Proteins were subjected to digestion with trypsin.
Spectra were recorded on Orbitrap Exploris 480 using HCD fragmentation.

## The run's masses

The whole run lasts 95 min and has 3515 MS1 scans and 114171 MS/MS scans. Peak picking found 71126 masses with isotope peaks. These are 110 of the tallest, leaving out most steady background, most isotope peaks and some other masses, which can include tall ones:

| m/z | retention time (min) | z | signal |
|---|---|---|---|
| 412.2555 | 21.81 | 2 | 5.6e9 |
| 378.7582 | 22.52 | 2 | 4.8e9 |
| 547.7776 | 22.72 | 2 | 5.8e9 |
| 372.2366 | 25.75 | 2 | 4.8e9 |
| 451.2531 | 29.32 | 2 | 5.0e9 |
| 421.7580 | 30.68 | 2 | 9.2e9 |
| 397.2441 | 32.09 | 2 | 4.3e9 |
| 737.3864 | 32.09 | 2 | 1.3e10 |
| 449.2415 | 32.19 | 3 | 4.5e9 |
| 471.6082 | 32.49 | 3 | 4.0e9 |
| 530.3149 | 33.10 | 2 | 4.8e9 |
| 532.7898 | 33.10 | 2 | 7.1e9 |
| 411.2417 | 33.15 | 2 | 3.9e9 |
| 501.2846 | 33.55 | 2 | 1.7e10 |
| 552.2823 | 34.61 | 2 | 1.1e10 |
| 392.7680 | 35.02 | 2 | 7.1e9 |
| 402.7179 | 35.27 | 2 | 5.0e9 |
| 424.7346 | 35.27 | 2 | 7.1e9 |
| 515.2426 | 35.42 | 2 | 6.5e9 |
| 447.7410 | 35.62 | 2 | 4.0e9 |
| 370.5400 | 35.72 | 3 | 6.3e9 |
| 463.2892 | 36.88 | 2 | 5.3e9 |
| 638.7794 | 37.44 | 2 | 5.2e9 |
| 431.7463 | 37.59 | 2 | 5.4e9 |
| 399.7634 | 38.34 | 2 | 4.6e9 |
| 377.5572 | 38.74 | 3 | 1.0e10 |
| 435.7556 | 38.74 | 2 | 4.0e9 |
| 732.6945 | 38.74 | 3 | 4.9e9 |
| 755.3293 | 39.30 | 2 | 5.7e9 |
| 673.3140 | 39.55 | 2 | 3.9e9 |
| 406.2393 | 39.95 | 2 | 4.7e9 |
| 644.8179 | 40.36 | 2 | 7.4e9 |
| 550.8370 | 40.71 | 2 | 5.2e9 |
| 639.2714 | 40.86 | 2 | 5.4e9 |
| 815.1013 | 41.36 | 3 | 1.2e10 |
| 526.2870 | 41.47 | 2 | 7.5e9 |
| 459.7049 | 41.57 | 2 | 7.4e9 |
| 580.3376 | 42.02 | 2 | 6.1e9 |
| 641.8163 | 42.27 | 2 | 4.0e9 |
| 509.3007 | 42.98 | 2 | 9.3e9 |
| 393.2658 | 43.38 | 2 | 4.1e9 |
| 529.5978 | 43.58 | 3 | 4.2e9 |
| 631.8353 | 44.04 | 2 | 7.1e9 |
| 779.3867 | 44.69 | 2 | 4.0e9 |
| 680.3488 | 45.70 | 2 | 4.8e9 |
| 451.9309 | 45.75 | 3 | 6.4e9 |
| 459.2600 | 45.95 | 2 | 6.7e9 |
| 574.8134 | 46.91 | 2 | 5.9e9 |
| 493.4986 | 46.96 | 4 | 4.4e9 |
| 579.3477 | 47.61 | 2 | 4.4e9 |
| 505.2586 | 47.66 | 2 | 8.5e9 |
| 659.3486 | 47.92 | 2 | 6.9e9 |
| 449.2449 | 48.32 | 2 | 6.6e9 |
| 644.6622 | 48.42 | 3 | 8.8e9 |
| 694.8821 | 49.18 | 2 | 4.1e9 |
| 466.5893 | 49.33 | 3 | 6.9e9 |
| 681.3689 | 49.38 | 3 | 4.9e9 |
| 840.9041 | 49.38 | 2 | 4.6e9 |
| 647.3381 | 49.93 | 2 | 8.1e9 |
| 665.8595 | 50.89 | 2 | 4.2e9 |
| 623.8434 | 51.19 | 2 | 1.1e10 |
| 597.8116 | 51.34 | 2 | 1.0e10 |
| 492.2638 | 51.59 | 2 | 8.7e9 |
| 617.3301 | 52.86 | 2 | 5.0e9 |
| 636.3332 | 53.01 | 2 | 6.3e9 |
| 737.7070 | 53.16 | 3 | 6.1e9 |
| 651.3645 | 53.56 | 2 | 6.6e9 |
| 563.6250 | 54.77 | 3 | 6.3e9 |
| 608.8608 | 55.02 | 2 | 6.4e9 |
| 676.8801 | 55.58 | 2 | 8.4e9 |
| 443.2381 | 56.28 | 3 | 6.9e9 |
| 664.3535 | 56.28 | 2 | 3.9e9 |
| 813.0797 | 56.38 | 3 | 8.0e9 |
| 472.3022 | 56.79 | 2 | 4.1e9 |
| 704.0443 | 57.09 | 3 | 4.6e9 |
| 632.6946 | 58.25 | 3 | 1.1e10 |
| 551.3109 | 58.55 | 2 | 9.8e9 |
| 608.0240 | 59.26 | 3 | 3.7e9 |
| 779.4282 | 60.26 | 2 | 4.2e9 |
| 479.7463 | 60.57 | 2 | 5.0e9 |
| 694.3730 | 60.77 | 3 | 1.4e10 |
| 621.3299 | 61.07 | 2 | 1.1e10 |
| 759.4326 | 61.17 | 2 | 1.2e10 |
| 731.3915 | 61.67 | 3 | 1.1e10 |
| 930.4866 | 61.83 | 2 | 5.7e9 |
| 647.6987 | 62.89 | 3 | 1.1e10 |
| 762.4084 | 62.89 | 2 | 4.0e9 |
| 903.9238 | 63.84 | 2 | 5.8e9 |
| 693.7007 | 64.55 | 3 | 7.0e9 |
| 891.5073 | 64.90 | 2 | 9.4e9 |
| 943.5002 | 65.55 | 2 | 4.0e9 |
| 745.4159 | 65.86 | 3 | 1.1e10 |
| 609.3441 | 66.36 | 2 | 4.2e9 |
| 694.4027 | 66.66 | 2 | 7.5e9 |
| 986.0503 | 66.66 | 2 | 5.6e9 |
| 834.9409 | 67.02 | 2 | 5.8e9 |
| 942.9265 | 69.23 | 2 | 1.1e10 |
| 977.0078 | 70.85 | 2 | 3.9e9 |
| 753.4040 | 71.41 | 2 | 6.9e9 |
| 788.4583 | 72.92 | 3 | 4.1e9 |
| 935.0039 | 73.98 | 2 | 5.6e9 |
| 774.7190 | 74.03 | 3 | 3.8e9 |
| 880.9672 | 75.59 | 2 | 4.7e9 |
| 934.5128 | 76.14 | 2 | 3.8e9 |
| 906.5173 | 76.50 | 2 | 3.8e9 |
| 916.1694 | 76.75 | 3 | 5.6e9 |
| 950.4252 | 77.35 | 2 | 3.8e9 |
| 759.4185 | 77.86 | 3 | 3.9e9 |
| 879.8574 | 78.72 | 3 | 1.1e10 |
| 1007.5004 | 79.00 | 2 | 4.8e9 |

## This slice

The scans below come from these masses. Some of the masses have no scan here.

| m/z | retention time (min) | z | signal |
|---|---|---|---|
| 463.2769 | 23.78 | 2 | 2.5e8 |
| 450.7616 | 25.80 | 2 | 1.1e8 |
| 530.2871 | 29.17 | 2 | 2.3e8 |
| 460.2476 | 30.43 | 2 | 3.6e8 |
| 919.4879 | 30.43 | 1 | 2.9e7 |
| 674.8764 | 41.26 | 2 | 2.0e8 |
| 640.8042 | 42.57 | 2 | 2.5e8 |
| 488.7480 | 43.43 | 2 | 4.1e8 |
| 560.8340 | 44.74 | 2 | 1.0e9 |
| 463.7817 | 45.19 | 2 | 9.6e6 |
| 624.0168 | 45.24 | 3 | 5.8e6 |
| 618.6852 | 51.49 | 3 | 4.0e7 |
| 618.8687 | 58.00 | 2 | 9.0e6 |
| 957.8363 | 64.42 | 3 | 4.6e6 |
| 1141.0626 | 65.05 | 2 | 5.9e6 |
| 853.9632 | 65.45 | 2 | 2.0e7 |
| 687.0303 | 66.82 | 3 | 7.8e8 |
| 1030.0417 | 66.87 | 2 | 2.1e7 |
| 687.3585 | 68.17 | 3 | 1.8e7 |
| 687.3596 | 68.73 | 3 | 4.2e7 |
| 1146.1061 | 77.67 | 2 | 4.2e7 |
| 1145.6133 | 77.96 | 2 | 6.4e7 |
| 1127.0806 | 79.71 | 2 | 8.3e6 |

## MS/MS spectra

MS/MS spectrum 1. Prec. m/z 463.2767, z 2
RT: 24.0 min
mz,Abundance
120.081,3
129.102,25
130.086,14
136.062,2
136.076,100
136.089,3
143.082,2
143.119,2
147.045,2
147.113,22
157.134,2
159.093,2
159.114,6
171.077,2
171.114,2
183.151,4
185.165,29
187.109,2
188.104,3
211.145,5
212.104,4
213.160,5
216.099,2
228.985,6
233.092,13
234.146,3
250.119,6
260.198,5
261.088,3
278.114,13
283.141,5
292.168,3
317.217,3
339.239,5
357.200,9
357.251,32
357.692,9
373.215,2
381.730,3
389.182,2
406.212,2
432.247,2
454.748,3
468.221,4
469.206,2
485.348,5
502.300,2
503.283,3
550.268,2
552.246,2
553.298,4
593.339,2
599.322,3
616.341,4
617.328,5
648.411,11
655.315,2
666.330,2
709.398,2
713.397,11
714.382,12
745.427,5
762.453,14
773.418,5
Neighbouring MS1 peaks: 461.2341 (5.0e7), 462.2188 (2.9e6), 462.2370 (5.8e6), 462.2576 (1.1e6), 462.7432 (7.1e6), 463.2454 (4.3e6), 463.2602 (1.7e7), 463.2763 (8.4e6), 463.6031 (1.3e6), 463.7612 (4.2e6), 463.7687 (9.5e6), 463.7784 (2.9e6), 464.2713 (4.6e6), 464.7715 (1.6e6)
Best match: VIPNANAVK (0.80)
Marked peaks: {"y1-18": 129.102, "y1-17": 130.086, "y1": 147.113, "a2": 185.165, "b2": 213.160, "int. PNA": 283.141, "y3": 317.217, "y7^2": 357.200, "int. PNANA": 468.221, "y5": 502.300, "y6-17": 599.322, "y6": 616.341, "y7": 713.397}

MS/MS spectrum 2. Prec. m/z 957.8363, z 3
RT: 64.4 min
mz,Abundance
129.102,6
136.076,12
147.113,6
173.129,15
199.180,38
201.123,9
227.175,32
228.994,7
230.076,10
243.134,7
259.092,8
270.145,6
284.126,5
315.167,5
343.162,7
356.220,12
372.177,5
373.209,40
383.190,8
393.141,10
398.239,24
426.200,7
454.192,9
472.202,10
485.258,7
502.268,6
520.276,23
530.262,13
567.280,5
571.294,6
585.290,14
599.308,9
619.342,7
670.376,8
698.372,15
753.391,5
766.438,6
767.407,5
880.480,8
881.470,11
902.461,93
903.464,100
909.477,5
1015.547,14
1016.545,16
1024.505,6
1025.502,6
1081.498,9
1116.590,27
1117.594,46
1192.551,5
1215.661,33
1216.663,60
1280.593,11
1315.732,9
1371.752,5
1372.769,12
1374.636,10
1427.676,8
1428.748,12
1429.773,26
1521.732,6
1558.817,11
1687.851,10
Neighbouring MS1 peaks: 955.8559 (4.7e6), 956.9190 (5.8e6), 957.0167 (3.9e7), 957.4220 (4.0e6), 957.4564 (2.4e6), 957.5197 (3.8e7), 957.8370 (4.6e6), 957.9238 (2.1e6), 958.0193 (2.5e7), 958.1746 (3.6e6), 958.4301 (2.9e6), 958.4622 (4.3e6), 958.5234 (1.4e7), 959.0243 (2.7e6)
Best match: SLGYSKEPWLSINIQSSVDPTVAPPGK picked at isotope +1 (0.30)
Marked peaks: {"y1-18": 129.102, "imm Y": 136.076, "y1": 147.113, "a2": 173.129, "b2": 201.123, "int. SIN": 315.167, "b7^2": 383.190, "y4": 398.239, "y14^2": 698.372, "y8": 766.438, "y9": 881.470, "b16^2": 902.461, "y23-18^2": 1216.663}

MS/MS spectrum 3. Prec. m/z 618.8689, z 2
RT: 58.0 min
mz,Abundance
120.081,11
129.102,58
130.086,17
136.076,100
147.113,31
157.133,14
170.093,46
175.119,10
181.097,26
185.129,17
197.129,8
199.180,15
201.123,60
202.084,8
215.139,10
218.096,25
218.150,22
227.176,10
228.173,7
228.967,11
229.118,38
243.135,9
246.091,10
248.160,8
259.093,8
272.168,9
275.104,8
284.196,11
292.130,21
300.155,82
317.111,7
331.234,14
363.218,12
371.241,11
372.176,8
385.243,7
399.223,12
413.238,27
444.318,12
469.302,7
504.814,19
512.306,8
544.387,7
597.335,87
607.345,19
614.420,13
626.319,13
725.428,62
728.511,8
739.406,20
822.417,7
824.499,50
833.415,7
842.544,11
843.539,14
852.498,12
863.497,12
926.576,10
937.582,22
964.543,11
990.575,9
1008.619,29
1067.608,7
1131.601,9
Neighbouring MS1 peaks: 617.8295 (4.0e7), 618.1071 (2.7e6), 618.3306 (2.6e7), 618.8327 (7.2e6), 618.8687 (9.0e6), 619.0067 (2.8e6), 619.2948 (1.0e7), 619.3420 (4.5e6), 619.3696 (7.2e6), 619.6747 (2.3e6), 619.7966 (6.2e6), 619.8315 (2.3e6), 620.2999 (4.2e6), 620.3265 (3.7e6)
Best match: DIALVKPEVPR (0.99)
Marked peaks: {"int. IA-28": 157.133, "y1": 175.119, "int. IA": 185.129, "int. VP": 197.129, "a2": 201.123, "int. VK": 228.173, "b2": 229.118, "y2": 272.168, "int. ALV": 284.196, "b3": 300.155, "y6^2": 363.218, "y3": 371.241, "a4": 385.243, "b4": 413.238, "y9^2": 504.814, "b5": 512.306, "y5": 597.335, "y6": 725.428, "y7": 824.499, "y8": 937.582, "y9": 1008.619}

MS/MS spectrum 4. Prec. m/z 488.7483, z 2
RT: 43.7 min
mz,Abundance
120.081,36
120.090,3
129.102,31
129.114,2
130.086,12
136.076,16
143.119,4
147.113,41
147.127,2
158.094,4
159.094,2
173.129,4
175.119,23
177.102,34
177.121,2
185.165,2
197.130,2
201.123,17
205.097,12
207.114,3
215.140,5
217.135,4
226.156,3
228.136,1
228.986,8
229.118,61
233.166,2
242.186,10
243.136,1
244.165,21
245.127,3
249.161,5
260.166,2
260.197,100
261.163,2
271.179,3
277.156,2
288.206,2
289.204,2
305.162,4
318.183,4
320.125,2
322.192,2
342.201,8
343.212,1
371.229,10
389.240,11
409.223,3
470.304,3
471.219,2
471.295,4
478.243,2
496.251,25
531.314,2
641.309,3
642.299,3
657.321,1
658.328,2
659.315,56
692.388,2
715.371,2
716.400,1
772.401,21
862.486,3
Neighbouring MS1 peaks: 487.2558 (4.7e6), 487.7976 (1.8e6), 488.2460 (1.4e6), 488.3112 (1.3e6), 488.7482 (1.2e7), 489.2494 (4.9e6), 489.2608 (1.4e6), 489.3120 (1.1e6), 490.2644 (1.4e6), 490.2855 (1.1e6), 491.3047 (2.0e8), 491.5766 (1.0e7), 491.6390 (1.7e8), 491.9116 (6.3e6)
Best match: GFIYSSFR (0.99)
Marked peaks: {"imm F": 120.081, "imm R": 129.114, "imm Y": 136.076, "y1-17": 158.094, "y1": 175.119, "a2": 177.102, "b2": 205.097, "y2-17": 305.162, "b3": 318.183, "y2": 322.192, "y3": 409.223, "y4-18": 478.243, "y4": 496.251, "y5-18": 641.309, "y5-17": 642.299, "y5": 659.315, "y6": 772.401}

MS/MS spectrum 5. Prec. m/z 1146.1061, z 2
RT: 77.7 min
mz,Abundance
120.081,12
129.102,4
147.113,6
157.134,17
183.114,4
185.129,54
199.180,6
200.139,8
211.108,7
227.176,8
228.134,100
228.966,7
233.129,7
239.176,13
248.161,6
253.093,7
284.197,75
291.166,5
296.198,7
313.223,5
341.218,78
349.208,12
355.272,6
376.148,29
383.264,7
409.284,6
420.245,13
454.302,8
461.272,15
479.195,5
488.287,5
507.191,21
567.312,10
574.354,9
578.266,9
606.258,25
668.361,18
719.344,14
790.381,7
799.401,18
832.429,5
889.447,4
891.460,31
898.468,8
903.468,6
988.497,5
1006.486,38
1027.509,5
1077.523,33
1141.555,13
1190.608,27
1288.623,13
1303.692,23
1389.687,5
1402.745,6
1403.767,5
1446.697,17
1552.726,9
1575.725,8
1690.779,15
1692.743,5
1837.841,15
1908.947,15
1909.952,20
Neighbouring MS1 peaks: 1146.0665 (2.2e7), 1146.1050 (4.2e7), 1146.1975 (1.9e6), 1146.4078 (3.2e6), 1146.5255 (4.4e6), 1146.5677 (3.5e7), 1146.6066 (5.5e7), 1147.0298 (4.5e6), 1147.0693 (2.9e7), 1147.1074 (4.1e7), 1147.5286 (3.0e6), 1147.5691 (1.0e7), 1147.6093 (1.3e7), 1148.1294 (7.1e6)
Best match: ALVVPYDMVILAN(+0.98)GMELGLGSK (0.99)
Marked peaks: {"y1-18": 129.102, "y1": 147.113, "a2": 157.134, "b2": 185.129, "int. GLG": 228.134, "b3": 284.197, "y3": 291.166, "int. VVP": 296.198, "int. LGLG": 341.218, "a4": 355.272, "int. PYD": 376.148, "b4": 383.264, "int. LVVP": 409.284, "y5": 461.272, "int. PYDM": 507.191, "y6": 574.354, "int. PYDMV": 606.258, "int. PYDMVI": 719.344, "b8": 889.447, "y9": 891.460, "y10": 1006.486, "y11": 1077.523, "y12": 1190.608, "y13": 1303.692, "y18": 1908.947, "y18+i": 1909.952}

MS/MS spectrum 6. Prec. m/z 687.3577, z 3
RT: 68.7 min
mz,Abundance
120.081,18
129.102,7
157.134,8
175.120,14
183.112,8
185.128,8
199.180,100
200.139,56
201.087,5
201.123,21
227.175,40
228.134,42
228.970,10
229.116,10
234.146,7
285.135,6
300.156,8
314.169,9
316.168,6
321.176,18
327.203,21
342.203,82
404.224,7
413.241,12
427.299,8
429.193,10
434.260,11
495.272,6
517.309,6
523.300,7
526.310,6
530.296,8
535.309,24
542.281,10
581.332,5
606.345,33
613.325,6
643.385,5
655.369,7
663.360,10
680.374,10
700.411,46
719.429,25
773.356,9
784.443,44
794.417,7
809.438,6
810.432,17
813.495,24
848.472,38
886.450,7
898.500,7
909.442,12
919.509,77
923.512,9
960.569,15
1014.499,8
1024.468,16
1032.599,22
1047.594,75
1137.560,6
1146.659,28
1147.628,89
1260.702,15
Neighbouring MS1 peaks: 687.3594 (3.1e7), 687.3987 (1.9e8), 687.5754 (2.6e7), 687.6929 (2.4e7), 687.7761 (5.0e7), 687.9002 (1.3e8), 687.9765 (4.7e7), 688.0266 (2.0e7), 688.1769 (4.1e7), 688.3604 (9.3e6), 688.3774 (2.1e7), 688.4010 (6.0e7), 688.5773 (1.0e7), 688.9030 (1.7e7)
Best match: FHPLPAFLLDN(+0.98)NYLTQR (0.85)
Marked peaks: {"imm F": 120.081, "y1": 175.120, "b2": 285.135, "y3": 404.224, "b4": 495.272, "y4": 517.309, "b6": 663.360, "y5": 680.374, "y6": 794.417, "b7": 810.432, "y7": 909.442, "b8": 923.512, "y8": 1024.468, "y9": 1137.560}

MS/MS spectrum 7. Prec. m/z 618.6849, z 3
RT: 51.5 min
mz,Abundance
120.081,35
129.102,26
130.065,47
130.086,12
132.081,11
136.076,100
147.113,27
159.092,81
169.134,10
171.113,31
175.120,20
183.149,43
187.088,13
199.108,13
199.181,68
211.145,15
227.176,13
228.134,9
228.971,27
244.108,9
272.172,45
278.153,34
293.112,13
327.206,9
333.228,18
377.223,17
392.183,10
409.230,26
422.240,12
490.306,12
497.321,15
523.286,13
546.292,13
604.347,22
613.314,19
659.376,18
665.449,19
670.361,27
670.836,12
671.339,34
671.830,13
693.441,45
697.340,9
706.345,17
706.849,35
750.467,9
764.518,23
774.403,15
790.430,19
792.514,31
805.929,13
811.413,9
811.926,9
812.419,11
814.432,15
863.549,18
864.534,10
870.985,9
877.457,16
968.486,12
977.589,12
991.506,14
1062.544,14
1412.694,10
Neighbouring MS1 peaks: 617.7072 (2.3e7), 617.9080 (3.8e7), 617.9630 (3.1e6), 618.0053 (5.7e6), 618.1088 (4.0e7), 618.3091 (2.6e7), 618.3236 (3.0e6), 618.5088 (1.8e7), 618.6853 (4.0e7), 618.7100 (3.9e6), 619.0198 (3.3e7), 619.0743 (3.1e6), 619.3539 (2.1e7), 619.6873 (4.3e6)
Best match: LINRPVVANSWNLVMK (0.99)
Marked peaks: {"y1-18": 129.102, "y1-17": 130.086, "y1": 147.113, "imm W": 159.092, "a2": 199.181, "b2": 227.176, "y2": 278.153, "int. NLV": 327.206, "y3": 377.223, "y4": 490.306, "b4": 497.321, "y5": 604.347, "a6": 665.449, "y12-18^2": 670.361, "b6": 693.441, "a7": 764.518, "y6": 790.430, "b7": 792.514, "y14-17^2": 805.929, "b8": 863.549, "y15^2": 870.985, "y7": 877.457, "b9": 977.589, "y8": 991.506, "y9": 1062.544}

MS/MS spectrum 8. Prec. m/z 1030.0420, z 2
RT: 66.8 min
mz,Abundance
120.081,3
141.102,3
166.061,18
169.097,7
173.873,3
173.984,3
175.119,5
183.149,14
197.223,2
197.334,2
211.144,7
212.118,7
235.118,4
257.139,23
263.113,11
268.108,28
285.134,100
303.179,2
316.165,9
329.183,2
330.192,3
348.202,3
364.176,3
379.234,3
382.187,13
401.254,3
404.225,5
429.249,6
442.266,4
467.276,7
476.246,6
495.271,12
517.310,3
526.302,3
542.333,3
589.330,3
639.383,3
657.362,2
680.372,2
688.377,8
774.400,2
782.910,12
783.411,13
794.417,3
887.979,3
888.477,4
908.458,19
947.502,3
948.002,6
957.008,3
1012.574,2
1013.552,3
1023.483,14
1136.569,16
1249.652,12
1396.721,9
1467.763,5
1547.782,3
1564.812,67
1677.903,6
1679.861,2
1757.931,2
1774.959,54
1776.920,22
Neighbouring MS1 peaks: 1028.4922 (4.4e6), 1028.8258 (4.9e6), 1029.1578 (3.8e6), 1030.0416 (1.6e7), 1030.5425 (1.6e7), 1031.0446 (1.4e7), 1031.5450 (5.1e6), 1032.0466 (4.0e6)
Relative to scan 6, this peptide measures about 0.98 Da lighter. Recurring here: scan 6's b2, b4, y1, y3, y4, y5 and y6. Moved by the same mass: that scan's y7 to 908.458, y8 to 1023.483, y9 to 1136.569.
Best match: FHPLPAFLLDNNYLTQR (0.99)
Marked peaks: {"imm F": 120.081, "int. PA-28": 141.102, "int. PA": 169.097, "y1": 175.119, "int. PL-28": 183.149, "int. PL": 211.144, "int. HP": 235.118, "a2": 257.139, "b2": 285.134, "y2": 303.179, "int. PAF": 316.165, "int. HPL": 348.202, "b3-18": 364.176, "int. PLPA": 379.234, "b3": 382.187, "y3": 404.225, "int. LPAF": 429.249, "a4": 467.276, "b4": 495.271, "y4": 517.310, "int. PLPAF": 526.302, "int. PAFLL": 542.333, "int. PLPAFL": 639.383, "int. PAFLLD": 657.362, "y5": 680.372, "y13-17^2": 774.400, "y13^2": 782.910, "y13^2+i": 783.411, "y6": 794.417, "y15^2": 887.979, "y15^2+i": 888.477, "y7": 908.458, "y16-18^2": 947.502, "y16-17^2": 948.002, "y8": 1023.483, "y9": 1136.569, "y10": 1249.652, "y11": 1396.721, "y12": 1467.763, "y13-17": 1547.782, "y13": 1564.812, "y14": 1677.903, "y15-17": 1757.931, "y15": 1774.959}

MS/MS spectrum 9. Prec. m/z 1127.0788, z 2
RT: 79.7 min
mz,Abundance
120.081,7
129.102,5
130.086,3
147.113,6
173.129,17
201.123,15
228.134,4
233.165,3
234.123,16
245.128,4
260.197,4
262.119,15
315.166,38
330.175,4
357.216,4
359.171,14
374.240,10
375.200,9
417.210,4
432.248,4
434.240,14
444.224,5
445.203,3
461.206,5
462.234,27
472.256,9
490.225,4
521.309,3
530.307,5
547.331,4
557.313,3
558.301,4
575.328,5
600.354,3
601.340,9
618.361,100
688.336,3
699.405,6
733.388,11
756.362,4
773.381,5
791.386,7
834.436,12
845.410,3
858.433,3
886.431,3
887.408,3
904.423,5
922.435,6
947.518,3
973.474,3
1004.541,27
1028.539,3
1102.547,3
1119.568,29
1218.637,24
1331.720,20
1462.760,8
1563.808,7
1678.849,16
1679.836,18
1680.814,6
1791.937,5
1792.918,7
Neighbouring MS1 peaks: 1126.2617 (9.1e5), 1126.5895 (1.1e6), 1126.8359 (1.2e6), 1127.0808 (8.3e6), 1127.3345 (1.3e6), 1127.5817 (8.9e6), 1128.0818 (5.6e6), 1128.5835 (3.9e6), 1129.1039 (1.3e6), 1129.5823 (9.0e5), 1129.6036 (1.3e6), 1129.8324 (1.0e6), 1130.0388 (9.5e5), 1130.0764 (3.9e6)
Best match: SLNFIDTMLVDGLTDPFNLK (0.99)
Marked peaks: {"imm F": 120.081, "y1-18": 129.102, "y1-17": 130.086, "y1": 147.113, "a2": 173.129, "b2": 201.123, "int. LN": 228.134, "int. NF-28": 234.123, "int. PF": 245.128, "y2": 260.197, "int. NF": 262.119, "b3": 315.166, "y3-17": 357.216, "int. PFN": 359.171, "y3": 374.240, "int. LNF": 375.200, "a4": 434.240, "b4-18": 444.224, "int. IDTM": 461.206, "b4": 462.234, "int. PFNL": 472.256, "y4": 521.309, "b5-18": 557.313, "y5-17": 601.340, "y5": 618.361, "y6": 733.388, "b7-18": 773.381, "b7": 791.386, "y7": 834.436, "b8-18": 904.423, "b8": 922.435, "y8": 947.518, "y9": 1004.541, "y10-17": 1102.547, "y10": 1119.568, "y11": 1218.637, "y12": 1331.720, "y13": 1462.760, "y14": 1563.808, "y15": 1678.849}

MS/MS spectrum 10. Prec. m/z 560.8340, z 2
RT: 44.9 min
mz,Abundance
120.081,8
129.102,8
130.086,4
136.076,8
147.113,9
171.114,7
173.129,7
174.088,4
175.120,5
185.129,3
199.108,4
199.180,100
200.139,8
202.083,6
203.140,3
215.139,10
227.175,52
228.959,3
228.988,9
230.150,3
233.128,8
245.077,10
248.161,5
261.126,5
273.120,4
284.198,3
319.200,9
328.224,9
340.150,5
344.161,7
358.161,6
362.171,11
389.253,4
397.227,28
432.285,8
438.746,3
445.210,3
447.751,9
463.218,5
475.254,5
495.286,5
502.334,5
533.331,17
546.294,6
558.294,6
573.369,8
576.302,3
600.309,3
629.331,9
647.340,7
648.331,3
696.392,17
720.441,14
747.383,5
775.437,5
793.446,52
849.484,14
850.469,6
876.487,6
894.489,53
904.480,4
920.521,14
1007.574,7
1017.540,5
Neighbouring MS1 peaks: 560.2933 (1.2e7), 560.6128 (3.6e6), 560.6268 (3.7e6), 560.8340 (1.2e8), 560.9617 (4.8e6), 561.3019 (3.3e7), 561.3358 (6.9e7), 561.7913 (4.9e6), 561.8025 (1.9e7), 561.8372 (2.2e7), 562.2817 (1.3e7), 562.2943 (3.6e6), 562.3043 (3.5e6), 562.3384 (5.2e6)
Best match: IITPYTLATK (0.99)
Marked peaks: {"y1-18": 129.102, "y1-17": 130.086, "imm Y": 136.076, "y1": 147.113, "int. TP-28": 171.114, "int. LA": 185.129, "int. TP": 199.108, "a2": 199.180, "int. IT": 215.139, "b2": 227.175, "y2-18": 230.150, "int. PY-28": 233.128, "y2": 248.161, "int. PY": 261.126, "y3": 319.200, "b3": 328.224, "int. TPY-18": 344.161, "int. TPY": 362.171, "y7^2": 397.227, "y4": 432.285, "y8-18^2": 438.746, "y8^2": 447.751, "int. TPYT": 463.218, "int. ITPY": 475.254, "y9-18^2": 495.286, "y5": 533.331, "int. PYTLA": 546.294, "int. PYTLAT": 647.340, "y6": 696.392, "y7-18": 775.437, "y7": 793.446, "y8-18": 876.487, "y8": 894.489, "y9": 1007.574}
Likely also present: NSAEFAITIR, charge 2, m/z 561.30; its peaks: y1 175.120, b2 202.083, b3 273.120, y3 389.253, y4 502.334, y5 573.369, y6 720.441, y7 849.484, y8 920.521

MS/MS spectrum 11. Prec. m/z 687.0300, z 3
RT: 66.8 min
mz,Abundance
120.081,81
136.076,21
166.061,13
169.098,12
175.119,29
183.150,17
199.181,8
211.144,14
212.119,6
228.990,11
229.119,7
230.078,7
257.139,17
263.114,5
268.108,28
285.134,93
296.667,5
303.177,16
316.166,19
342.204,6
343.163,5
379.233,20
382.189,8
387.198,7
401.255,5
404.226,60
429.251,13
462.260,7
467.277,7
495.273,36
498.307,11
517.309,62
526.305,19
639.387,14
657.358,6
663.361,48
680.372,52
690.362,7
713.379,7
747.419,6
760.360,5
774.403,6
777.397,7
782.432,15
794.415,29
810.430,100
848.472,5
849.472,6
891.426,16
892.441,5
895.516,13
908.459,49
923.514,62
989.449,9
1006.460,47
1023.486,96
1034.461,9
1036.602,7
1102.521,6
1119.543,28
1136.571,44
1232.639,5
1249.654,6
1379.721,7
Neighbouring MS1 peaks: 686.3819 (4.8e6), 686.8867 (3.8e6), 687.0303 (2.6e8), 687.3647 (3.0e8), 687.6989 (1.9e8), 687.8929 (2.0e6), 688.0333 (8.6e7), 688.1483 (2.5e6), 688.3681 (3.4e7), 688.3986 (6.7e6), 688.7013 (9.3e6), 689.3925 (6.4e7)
The same neutral mass as scan 8, at another charge and at about the same time. Shared peaks include that scan's y3, y4, y5, y6, y7, y8, y9 and y10.
Best match: FHPLPAFLLDNNYLTQR (0.99)
Marked peaks: {"imm F": 120.081, "imm Y": 136.076, "int. PA": 169.098, "y1": 175.119, "int. PL-28": 183.150, "int. PL": 211.144, "int. LD": 229.119, "int. DN": 230.078, "a2": 257.139, "b2": 285.134, "b5^2": 296.667, "y2": 303.177, "int. PAF": 316.166, "int. LLD": 342.204, "int. LDN": 343.163, "int. PLPA": 379.233, "b3": 382.189, "y3-17": 387.198, "y3": 404.226, "int. LPAF": 429.251, "b8^2": 462.260, "a4": 467.277, "b4": 495.273, "y4": 517.309, "int. PLPAF": 526.305, "int. PLPAFL": 639.387, "int. PAFLLD": 657.358, "b6": 663.361, "y5": 680.372, "b12^2": 690.362, "y13-17^2": 774.403, "y6-17": 777.397, "a7": 782.432, "y6": 794.415, "b7": 810.430, "y7-17": 891.426, "a8": 895.516, "y7": 908.459, "b8": 923.514, "y8-17": 1006.460, "y8": 1023.486, "b9": 1036.602, "y9-17": 1119.543, "y9": 1136.571, "y10-17": 1232.639, "y10": 1249.654, "b12": 1379.721}

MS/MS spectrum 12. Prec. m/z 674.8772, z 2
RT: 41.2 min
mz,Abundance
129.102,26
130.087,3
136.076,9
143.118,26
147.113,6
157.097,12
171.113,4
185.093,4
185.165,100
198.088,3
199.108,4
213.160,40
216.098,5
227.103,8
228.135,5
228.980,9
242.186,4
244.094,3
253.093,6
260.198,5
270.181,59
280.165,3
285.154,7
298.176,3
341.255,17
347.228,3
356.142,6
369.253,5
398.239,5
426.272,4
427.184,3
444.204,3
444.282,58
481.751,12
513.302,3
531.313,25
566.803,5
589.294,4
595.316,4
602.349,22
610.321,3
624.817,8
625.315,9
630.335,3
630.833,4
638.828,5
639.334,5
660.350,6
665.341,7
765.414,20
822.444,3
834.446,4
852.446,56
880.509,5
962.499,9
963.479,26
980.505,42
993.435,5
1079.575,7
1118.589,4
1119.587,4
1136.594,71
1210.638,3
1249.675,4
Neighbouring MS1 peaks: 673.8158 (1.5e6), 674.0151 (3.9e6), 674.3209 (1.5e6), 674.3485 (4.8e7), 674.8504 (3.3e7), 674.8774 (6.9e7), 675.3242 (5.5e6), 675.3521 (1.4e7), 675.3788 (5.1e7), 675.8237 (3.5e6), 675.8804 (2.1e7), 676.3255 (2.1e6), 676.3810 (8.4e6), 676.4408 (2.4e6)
Best match: no peptide assigned

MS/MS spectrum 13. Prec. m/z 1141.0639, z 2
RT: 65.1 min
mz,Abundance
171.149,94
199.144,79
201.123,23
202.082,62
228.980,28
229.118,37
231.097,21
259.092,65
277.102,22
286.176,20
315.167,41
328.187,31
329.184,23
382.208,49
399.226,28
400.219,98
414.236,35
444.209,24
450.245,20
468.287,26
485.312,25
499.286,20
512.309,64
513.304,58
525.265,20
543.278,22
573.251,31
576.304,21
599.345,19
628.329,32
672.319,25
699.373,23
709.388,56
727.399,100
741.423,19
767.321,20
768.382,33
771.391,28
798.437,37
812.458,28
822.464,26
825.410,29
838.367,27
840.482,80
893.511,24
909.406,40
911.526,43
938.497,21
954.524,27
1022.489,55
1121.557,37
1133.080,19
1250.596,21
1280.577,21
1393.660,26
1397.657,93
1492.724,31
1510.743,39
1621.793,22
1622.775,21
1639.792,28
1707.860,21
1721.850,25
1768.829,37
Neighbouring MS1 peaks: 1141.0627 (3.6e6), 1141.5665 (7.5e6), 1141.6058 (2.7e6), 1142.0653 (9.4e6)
Best match: VVSNIEEISEQDLGHAALVEE (0.99)
Marked peaks: {"a2": 171.149, "b2": 199.144, "y2-18": 259.092, "y2": 277.102, "b3": 286.176, "int. SNI": 315.167, "b4-18": 382.208, "b4": 400.219, "int. VSNI": 414.236, "int. SNIE": 444.209, "a5": 485.312, "b5": 513.304, "y7": 768.382, "b7": 771.391, "y8": 825.410, "y9": 938.497, "y13": 1397.657, "y14-18": 1492.724, "y14": 1510.743, "y15-18": 1621.793, "y15-17": 1622.775, "y15": 1639.792, "b16": 1721.850, "y16": 1768.829}

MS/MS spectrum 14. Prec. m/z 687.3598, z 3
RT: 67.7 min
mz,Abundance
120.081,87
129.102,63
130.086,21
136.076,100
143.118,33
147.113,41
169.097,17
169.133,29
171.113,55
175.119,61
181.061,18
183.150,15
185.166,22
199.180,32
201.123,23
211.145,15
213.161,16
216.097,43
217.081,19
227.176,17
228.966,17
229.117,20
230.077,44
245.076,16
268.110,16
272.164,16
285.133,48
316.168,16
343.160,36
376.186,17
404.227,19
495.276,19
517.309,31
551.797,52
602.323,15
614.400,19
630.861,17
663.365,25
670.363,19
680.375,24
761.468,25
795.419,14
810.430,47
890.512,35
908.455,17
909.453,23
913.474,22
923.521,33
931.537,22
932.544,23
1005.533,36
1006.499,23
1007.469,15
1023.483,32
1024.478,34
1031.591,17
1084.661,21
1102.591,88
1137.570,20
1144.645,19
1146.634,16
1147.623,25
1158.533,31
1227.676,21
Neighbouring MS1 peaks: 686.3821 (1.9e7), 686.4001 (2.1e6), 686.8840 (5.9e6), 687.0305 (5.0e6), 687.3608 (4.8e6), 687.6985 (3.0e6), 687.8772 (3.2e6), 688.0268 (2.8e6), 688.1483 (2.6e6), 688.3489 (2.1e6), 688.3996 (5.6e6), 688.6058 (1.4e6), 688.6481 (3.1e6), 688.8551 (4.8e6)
The same precursor as scan 6. A modification may sit on another residue here, which would move the fragments between the two sites. Shared peaks include scan 6's b8, y1, y3, y4, y5, y7, y8 and y9.
Best match: FHPLPAFLLDNN(+0.98)YLTQR (0.55); or FHPLPAFLLDN(+0.98)NYLTQR (0.40)
Marked peaks, assuming the first: {"imm F": 120.081, "imm Y": 136.076, "y1": 175.119, "b2": 285.133, "int. PAF": 316.168, "int. LDN": 343.160, "y3": 404.227, "b4": 495.276, "y4": 517.309, "b6": 663.365, "y5": 680.375, "b7": 810.430, "y7": 909.453, "b8": 923.521, "y8": 1024.478, "y9": 1137.570}

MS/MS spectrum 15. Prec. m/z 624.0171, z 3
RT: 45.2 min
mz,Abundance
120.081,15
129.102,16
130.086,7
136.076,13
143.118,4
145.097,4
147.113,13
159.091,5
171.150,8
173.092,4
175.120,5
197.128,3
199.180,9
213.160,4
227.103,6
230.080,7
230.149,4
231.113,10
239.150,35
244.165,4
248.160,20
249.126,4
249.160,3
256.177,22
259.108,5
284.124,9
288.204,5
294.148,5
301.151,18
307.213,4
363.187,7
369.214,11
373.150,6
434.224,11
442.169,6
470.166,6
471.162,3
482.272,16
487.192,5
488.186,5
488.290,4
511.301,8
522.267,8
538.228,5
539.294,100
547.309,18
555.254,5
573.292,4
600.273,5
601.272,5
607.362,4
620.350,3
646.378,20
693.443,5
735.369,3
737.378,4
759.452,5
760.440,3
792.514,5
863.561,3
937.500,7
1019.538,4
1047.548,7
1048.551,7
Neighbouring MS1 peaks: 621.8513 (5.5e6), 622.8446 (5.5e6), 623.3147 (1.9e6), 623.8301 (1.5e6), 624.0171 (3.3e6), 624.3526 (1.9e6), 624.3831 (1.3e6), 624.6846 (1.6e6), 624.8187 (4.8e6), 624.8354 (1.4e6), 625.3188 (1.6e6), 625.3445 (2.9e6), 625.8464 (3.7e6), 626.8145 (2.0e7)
Relative to scan 7, the neutral mass is about 16.00 Da heavier. Shared peaks include scan 7's b6, b7, b8 and y1. Shifted by that mass: that scan's y2 to 294.148, y5 to 620.350.
Best match: LINRPVVANSWNLVM(+15.99)K (0.90)
Marked peaks: {"y1-18": 129.102, "y1-17": 130.086, "y1": 147.113, "imm W": 159.091, "a2": 199.180, "y2-64": 230.149, "b4^2": 249.160, "y2": 294.148, "y4-18": 488.290, "y5": 620.350, "b6": 693.443, "b7": 792.514, "b8": 863.561}

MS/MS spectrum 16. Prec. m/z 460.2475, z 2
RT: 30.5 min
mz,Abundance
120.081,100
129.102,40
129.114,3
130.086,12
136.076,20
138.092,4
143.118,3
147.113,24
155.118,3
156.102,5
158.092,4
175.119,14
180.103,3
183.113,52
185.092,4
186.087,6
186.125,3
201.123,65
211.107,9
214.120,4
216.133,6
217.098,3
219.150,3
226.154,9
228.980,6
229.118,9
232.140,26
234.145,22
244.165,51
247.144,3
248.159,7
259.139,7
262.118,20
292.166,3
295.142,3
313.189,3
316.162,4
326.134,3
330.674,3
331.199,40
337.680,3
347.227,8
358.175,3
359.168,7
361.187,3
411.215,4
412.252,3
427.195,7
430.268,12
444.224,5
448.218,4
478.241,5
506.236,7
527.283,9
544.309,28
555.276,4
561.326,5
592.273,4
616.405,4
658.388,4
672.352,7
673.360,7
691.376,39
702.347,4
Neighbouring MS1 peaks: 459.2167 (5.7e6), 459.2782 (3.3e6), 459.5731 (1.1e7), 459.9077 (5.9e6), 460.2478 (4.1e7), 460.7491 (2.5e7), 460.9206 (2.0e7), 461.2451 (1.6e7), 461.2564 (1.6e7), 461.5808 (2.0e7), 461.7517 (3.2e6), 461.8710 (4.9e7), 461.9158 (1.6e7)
Best match: EVFNVSPK (0.99)
Marked peaks: {"imm F": 120.081, "y1-18": 129.102, "y1-17": 130.086, "y1": 147.113, "int. SP": 185.092, "int. NV-28": 186.125, "a2": 201.123, "b2-18": 211.107, "int. NV": 214.120, "int. VF-28": 219.150, "y2-18": 226.154, "b2": 229.118, "y2": 244.165, "int. VF": 247.144, "int. FN": 262.118, "y3-18": 313.189, "y3": 331.199, "y6-17^2": 337.680, "b3-18": 358.175, "int. VFN": 361.187, "y4-18": 412.252, "y4": 430.268, "int. FNVS": 448.218, "y5-17": 527.283, "y5": 544.309, "y6": 691.376}
Likely also present: RDSFTGTGVIVTK, charge 3, m/z 460.92; its peaks: y2 248.159, y3 347.227, b3 359.168, b4 506.236, y6 616.405

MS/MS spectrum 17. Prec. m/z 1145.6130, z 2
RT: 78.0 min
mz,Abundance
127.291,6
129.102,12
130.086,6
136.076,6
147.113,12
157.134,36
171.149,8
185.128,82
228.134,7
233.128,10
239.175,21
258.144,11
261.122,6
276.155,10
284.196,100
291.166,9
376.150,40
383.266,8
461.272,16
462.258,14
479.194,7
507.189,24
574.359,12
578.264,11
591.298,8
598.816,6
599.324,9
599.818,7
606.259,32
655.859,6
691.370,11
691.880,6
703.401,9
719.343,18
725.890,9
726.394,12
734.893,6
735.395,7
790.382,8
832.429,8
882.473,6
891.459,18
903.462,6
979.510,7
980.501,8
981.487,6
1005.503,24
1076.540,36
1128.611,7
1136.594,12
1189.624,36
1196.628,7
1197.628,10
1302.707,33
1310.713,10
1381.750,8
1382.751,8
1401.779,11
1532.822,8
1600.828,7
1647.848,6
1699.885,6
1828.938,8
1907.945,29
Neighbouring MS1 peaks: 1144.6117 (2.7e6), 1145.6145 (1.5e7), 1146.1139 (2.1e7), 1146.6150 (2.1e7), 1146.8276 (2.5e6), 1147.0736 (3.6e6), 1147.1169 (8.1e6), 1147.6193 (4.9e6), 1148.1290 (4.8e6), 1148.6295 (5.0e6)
Compared with scan 5, this peptide measures about 0.99 Da lighter. Shared peaks include scan 5's b2, b3, b4, y1, y3, y5, y6 and y9. Shifted by that mass: scan 5's y10 to 1005.503, y11 to 1076.540, y12 to 1189.624, y13 to 1302.707, y18 to 1907.945.
Best match: ALVVPYDMVILANGMELGLGSK (0.99)
Marked peaks: {"y1-18": 129.102, "y1-17": 130.086, "imm Y": 136.076, "y1": 147.113, "a2": 157.134, "b2": 185.128, "int. GLG": 228.134, "int. PY-28": 233.128, "int. LGS": 258.144, "int. PY": 261.122, "b3": 284.196, "y3": 291.166, "int. PYD": 376.150, "b4": 383.266, "y5": 461.272, "int. PYDM": 507.189, "y6": 574.359, "int. PYDMV": 606.259, "y7": 703.401, "int. PYDMVI": 719.343, "y9": 891.459, "y10": 1005.503, "y11": 1076.540, "y12": 1189.624, "y13": 1302.707, "b13-18": 1381.750, "b13-18+i": 1382.751, "y14": 1401.779, "y15": 1532.822, "y16": 1647.848, "y18": 1907.945}

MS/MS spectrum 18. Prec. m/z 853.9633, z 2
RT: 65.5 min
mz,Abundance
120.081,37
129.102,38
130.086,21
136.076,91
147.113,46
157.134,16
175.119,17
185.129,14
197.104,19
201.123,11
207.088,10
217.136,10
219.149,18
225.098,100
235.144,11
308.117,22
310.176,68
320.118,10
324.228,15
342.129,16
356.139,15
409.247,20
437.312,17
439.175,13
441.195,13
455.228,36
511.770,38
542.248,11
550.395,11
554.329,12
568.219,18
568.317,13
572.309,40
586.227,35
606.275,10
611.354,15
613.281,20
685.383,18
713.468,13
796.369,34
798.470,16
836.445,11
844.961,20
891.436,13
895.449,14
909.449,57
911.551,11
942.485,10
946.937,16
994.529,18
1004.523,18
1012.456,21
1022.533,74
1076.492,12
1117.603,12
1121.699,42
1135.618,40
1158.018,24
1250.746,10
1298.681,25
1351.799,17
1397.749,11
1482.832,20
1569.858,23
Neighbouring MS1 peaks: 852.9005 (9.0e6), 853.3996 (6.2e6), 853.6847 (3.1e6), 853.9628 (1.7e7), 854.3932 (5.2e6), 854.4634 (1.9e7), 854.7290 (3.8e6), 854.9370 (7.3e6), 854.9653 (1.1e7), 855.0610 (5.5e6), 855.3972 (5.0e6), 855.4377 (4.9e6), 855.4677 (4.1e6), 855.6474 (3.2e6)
Best match: unknown

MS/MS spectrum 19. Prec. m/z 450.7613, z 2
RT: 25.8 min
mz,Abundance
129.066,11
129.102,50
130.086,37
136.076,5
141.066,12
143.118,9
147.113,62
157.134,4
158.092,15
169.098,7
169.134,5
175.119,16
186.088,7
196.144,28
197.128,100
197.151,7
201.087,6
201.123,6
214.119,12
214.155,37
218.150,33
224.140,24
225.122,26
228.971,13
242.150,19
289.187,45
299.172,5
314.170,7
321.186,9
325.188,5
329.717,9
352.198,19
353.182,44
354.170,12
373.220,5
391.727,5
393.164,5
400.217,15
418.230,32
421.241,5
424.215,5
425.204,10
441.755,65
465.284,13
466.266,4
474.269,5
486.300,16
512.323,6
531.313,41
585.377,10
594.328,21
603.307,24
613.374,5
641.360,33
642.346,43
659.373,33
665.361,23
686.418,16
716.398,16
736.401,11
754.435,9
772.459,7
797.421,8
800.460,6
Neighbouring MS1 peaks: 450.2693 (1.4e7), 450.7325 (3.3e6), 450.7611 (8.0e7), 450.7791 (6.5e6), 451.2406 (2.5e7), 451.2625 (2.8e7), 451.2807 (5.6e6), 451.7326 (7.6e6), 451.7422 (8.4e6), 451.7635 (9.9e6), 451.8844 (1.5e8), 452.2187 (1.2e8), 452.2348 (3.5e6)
Best match: QLQLEAAK (0.99)
Marked peaks: {"y1-18": 129.102, "y1-17": 130.086, "y1": 147.113, "int. EA": 201.087, "y2-17": 201.123, "a2": 214.155, "y2": 218.150, "b2-18": 224.140, "b2-17": 225.122, "b2": 242.150, "y3": 289.187, "int. LEA": 314.170, "y6-18^2": 321.186, "b3-18": 352.198, "b3-17": 353.182, "y4-18": 400.217, "y4": 418.230, "p-18^2": 441.755, "b4-18": 465.284, "b4-17": 466.266, "y5": 531.313, "b5-18": 594.328, "y6-18": 641.360, "y6-17": 642.346, "y6": 659.373, "b6-18": 665.361, "b7-18": 736.401, "y7": 772.459}
Likely also present: NAIEEAVR, charge 2, m/z 451.24; its peaks: y1 175.119, b2 186.088, b3 299.172, y4 474.269, y5 603.307, y6 716.398

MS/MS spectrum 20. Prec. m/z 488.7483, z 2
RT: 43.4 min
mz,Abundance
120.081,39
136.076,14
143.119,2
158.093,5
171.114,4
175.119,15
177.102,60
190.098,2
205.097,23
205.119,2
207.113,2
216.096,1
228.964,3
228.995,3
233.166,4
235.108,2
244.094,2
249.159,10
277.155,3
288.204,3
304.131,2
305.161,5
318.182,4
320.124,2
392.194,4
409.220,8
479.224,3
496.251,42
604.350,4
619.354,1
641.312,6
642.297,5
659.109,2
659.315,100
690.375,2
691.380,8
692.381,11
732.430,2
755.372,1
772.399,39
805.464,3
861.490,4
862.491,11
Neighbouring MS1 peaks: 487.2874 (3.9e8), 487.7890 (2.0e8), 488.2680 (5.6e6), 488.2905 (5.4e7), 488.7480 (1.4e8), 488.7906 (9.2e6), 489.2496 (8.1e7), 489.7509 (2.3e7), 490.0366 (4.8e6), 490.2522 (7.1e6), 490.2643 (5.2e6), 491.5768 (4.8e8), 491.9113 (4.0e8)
The same precursor as scan 4 and at about the same time. Recurring here: that scan's b2, b3, y1, y3, y4, y5 and y6.
Best match: GFIYSSFR (0.99)
Marked peaks: {"imm F": 120.081, "imm Y": 136.076, "y1-17": 158.093, "y1": 175.119, "a2": 177.102, "b2": 205.097, "int. SF-28": 207.113, "int. SF": 235.108, "int. IY-28": 249.159, "int. IY": 277.155, "y2-17": 305.161, "b3": 318.182, "y3-17": 392.194, "y3": 409.220, "y4-17": 479.224, "y4": 496.251, "y5": 659.315, "y6-17": 755.372, "y6": 772.399}

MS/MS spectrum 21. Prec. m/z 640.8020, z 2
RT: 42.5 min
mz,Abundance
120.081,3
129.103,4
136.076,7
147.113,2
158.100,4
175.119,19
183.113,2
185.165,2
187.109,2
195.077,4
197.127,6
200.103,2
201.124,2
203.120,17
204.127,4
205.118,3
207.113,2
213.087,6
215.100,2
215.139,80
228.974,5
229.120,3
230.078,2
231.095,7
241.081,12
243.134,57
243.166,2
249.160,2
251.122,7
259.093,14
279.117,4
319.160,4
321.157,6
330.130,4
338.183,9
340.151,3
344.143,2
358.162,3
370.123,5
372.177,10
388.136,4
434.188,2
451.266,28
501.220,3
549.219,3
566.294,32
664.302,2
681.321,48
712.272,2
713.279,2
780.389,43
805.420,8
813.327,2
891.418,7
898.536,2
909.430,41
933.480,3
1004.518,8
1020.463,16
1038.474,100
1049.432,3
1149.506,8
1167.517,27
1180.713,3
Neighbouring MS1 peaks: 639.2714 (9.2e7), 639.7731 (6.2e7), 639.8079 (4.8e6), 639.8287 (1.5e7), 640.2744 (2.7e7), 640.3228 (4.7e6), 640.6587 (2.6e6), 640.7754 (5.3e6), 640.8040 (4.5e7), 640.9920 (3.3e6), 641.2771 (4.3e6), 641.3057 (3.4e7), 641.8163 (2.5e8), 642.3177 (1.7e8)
Best match: LEEEVDDLYR (0.99)
Marked peaks: {"imm Y": 136.076, "y1": 175.119, "int. EV-28": 201.124, "a2": 215.139, "int. EV": 229.120, "int. EE-18": 241.081, "b2": 243.134, "int. EE": 259.093, "y2-17": 321.157, "int. VDD": 330.130, "y2": 338.183, "int. EEV-18": 340.151, "int. EVD": 344.143, "int. EEV": 358.162, "int. EEE-18": 370.123, "b3": 372.177, "int. EEE": 388.136, "y3": 451.266, "b4": 501.220, "y4": 566.294, "y5": 681.321, "y6": 780.389, "y7-18": 891.418, "y7": 909.430, "y8-18": 1020.463, "y8": 1038.474, "y9-18": 1149.506, "y9": 1167.517}

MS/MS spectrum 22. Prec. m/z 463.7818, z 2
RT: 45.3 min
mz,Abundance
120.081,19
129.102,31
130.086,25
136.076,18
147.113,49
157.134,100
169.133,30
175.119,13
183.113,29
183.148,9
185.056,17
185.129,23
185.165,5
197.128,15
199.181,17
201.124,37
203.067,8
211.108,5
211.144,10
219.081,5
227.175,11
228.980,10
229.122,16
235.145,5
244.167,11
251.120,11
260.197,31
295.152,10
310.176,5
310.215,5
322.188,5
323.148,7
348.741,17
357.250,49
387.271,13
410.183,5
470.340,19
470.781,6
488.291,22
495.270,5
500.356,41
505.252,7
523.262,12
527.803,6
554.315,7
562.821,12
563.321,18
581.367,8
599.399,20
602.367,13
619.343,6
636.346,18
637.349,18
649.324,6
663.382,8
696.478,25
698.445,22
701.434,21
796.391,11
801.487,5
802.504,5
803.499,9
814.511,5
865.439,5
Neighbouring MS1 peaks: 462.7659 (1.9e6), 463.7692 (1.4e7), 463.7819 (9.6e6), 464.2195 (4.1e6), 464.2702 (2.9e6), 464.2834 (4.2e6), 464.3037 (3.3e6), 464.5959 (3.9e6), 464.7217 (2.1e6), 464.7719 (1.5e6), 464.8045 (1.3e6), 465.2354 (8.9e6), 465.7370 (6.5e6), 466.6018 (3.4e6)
Best match: EVVELPLK (0.95)
Marked peaks: {"y1-18": 129.102, "y1-17": 130.086, "y1": 147.113, "a2": 201.124, "b2-18": 211.108, "y2": 260.197, "b3-18": 310.176, "y3": 357.250, "y5-18": 581.367, "y6": 698.445}

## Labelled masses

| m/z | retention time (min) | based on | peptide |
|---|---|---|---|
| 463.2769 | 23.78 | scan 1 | VIPNANAVK (uncertain) |
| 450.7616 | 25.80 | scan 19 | QLQLEAAK |
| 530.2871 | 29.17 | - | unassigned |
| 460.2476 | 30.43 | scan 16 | EVFNVSPK |
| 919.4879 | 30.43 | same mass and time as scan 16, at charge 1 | EVFNVSPK |
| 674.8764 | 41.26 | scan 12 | unassigned |
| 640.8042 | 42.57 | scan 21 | LEEEVDDLYR |
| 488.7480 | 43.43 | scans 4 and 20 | GFIYSSFR |
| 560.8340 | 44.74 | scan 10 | IITPYTLATK |
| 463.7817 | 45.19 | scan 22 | EVVELPLK |
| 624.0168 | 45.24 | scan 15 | LINRPVVANSWNLVM(+15.99)K |
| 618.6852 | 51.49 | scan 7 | LINRPVVANSWNLVMK |
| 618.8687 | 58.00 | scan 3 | DIALVKPEVPR |
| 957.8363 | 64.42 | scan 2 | SLGYSKEPWLSINIQSSVDPTVAPPGK picked at isotope +1 (only a guess) |
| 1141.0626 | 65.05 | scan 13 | VVSNIEEISEQDLGHAALVEE |
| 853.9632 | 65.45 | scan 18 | unassigned |
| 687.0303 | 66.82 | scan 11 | FHPLPAFLLDNNYLTQR |
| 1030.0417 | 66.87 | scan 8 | FHPLPAFLLDNNYLTQR |
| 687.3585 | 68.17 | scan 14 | FHPLPAFLLDNN(+0.98)YLTQR (site uncertain) |
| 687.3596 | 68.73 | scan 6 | FHPLPAFLLDN(+0.98)NYLTQR |
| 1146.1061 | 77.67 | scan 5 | ALVVPYDMVILAN(+0.98)GMELGLGSK |
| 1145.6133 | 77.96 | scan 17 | ALVVPYDMVILANGMELGLGSK |
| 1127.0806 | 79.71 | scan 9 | SLNFIDTMLVDGLTDPFNLK |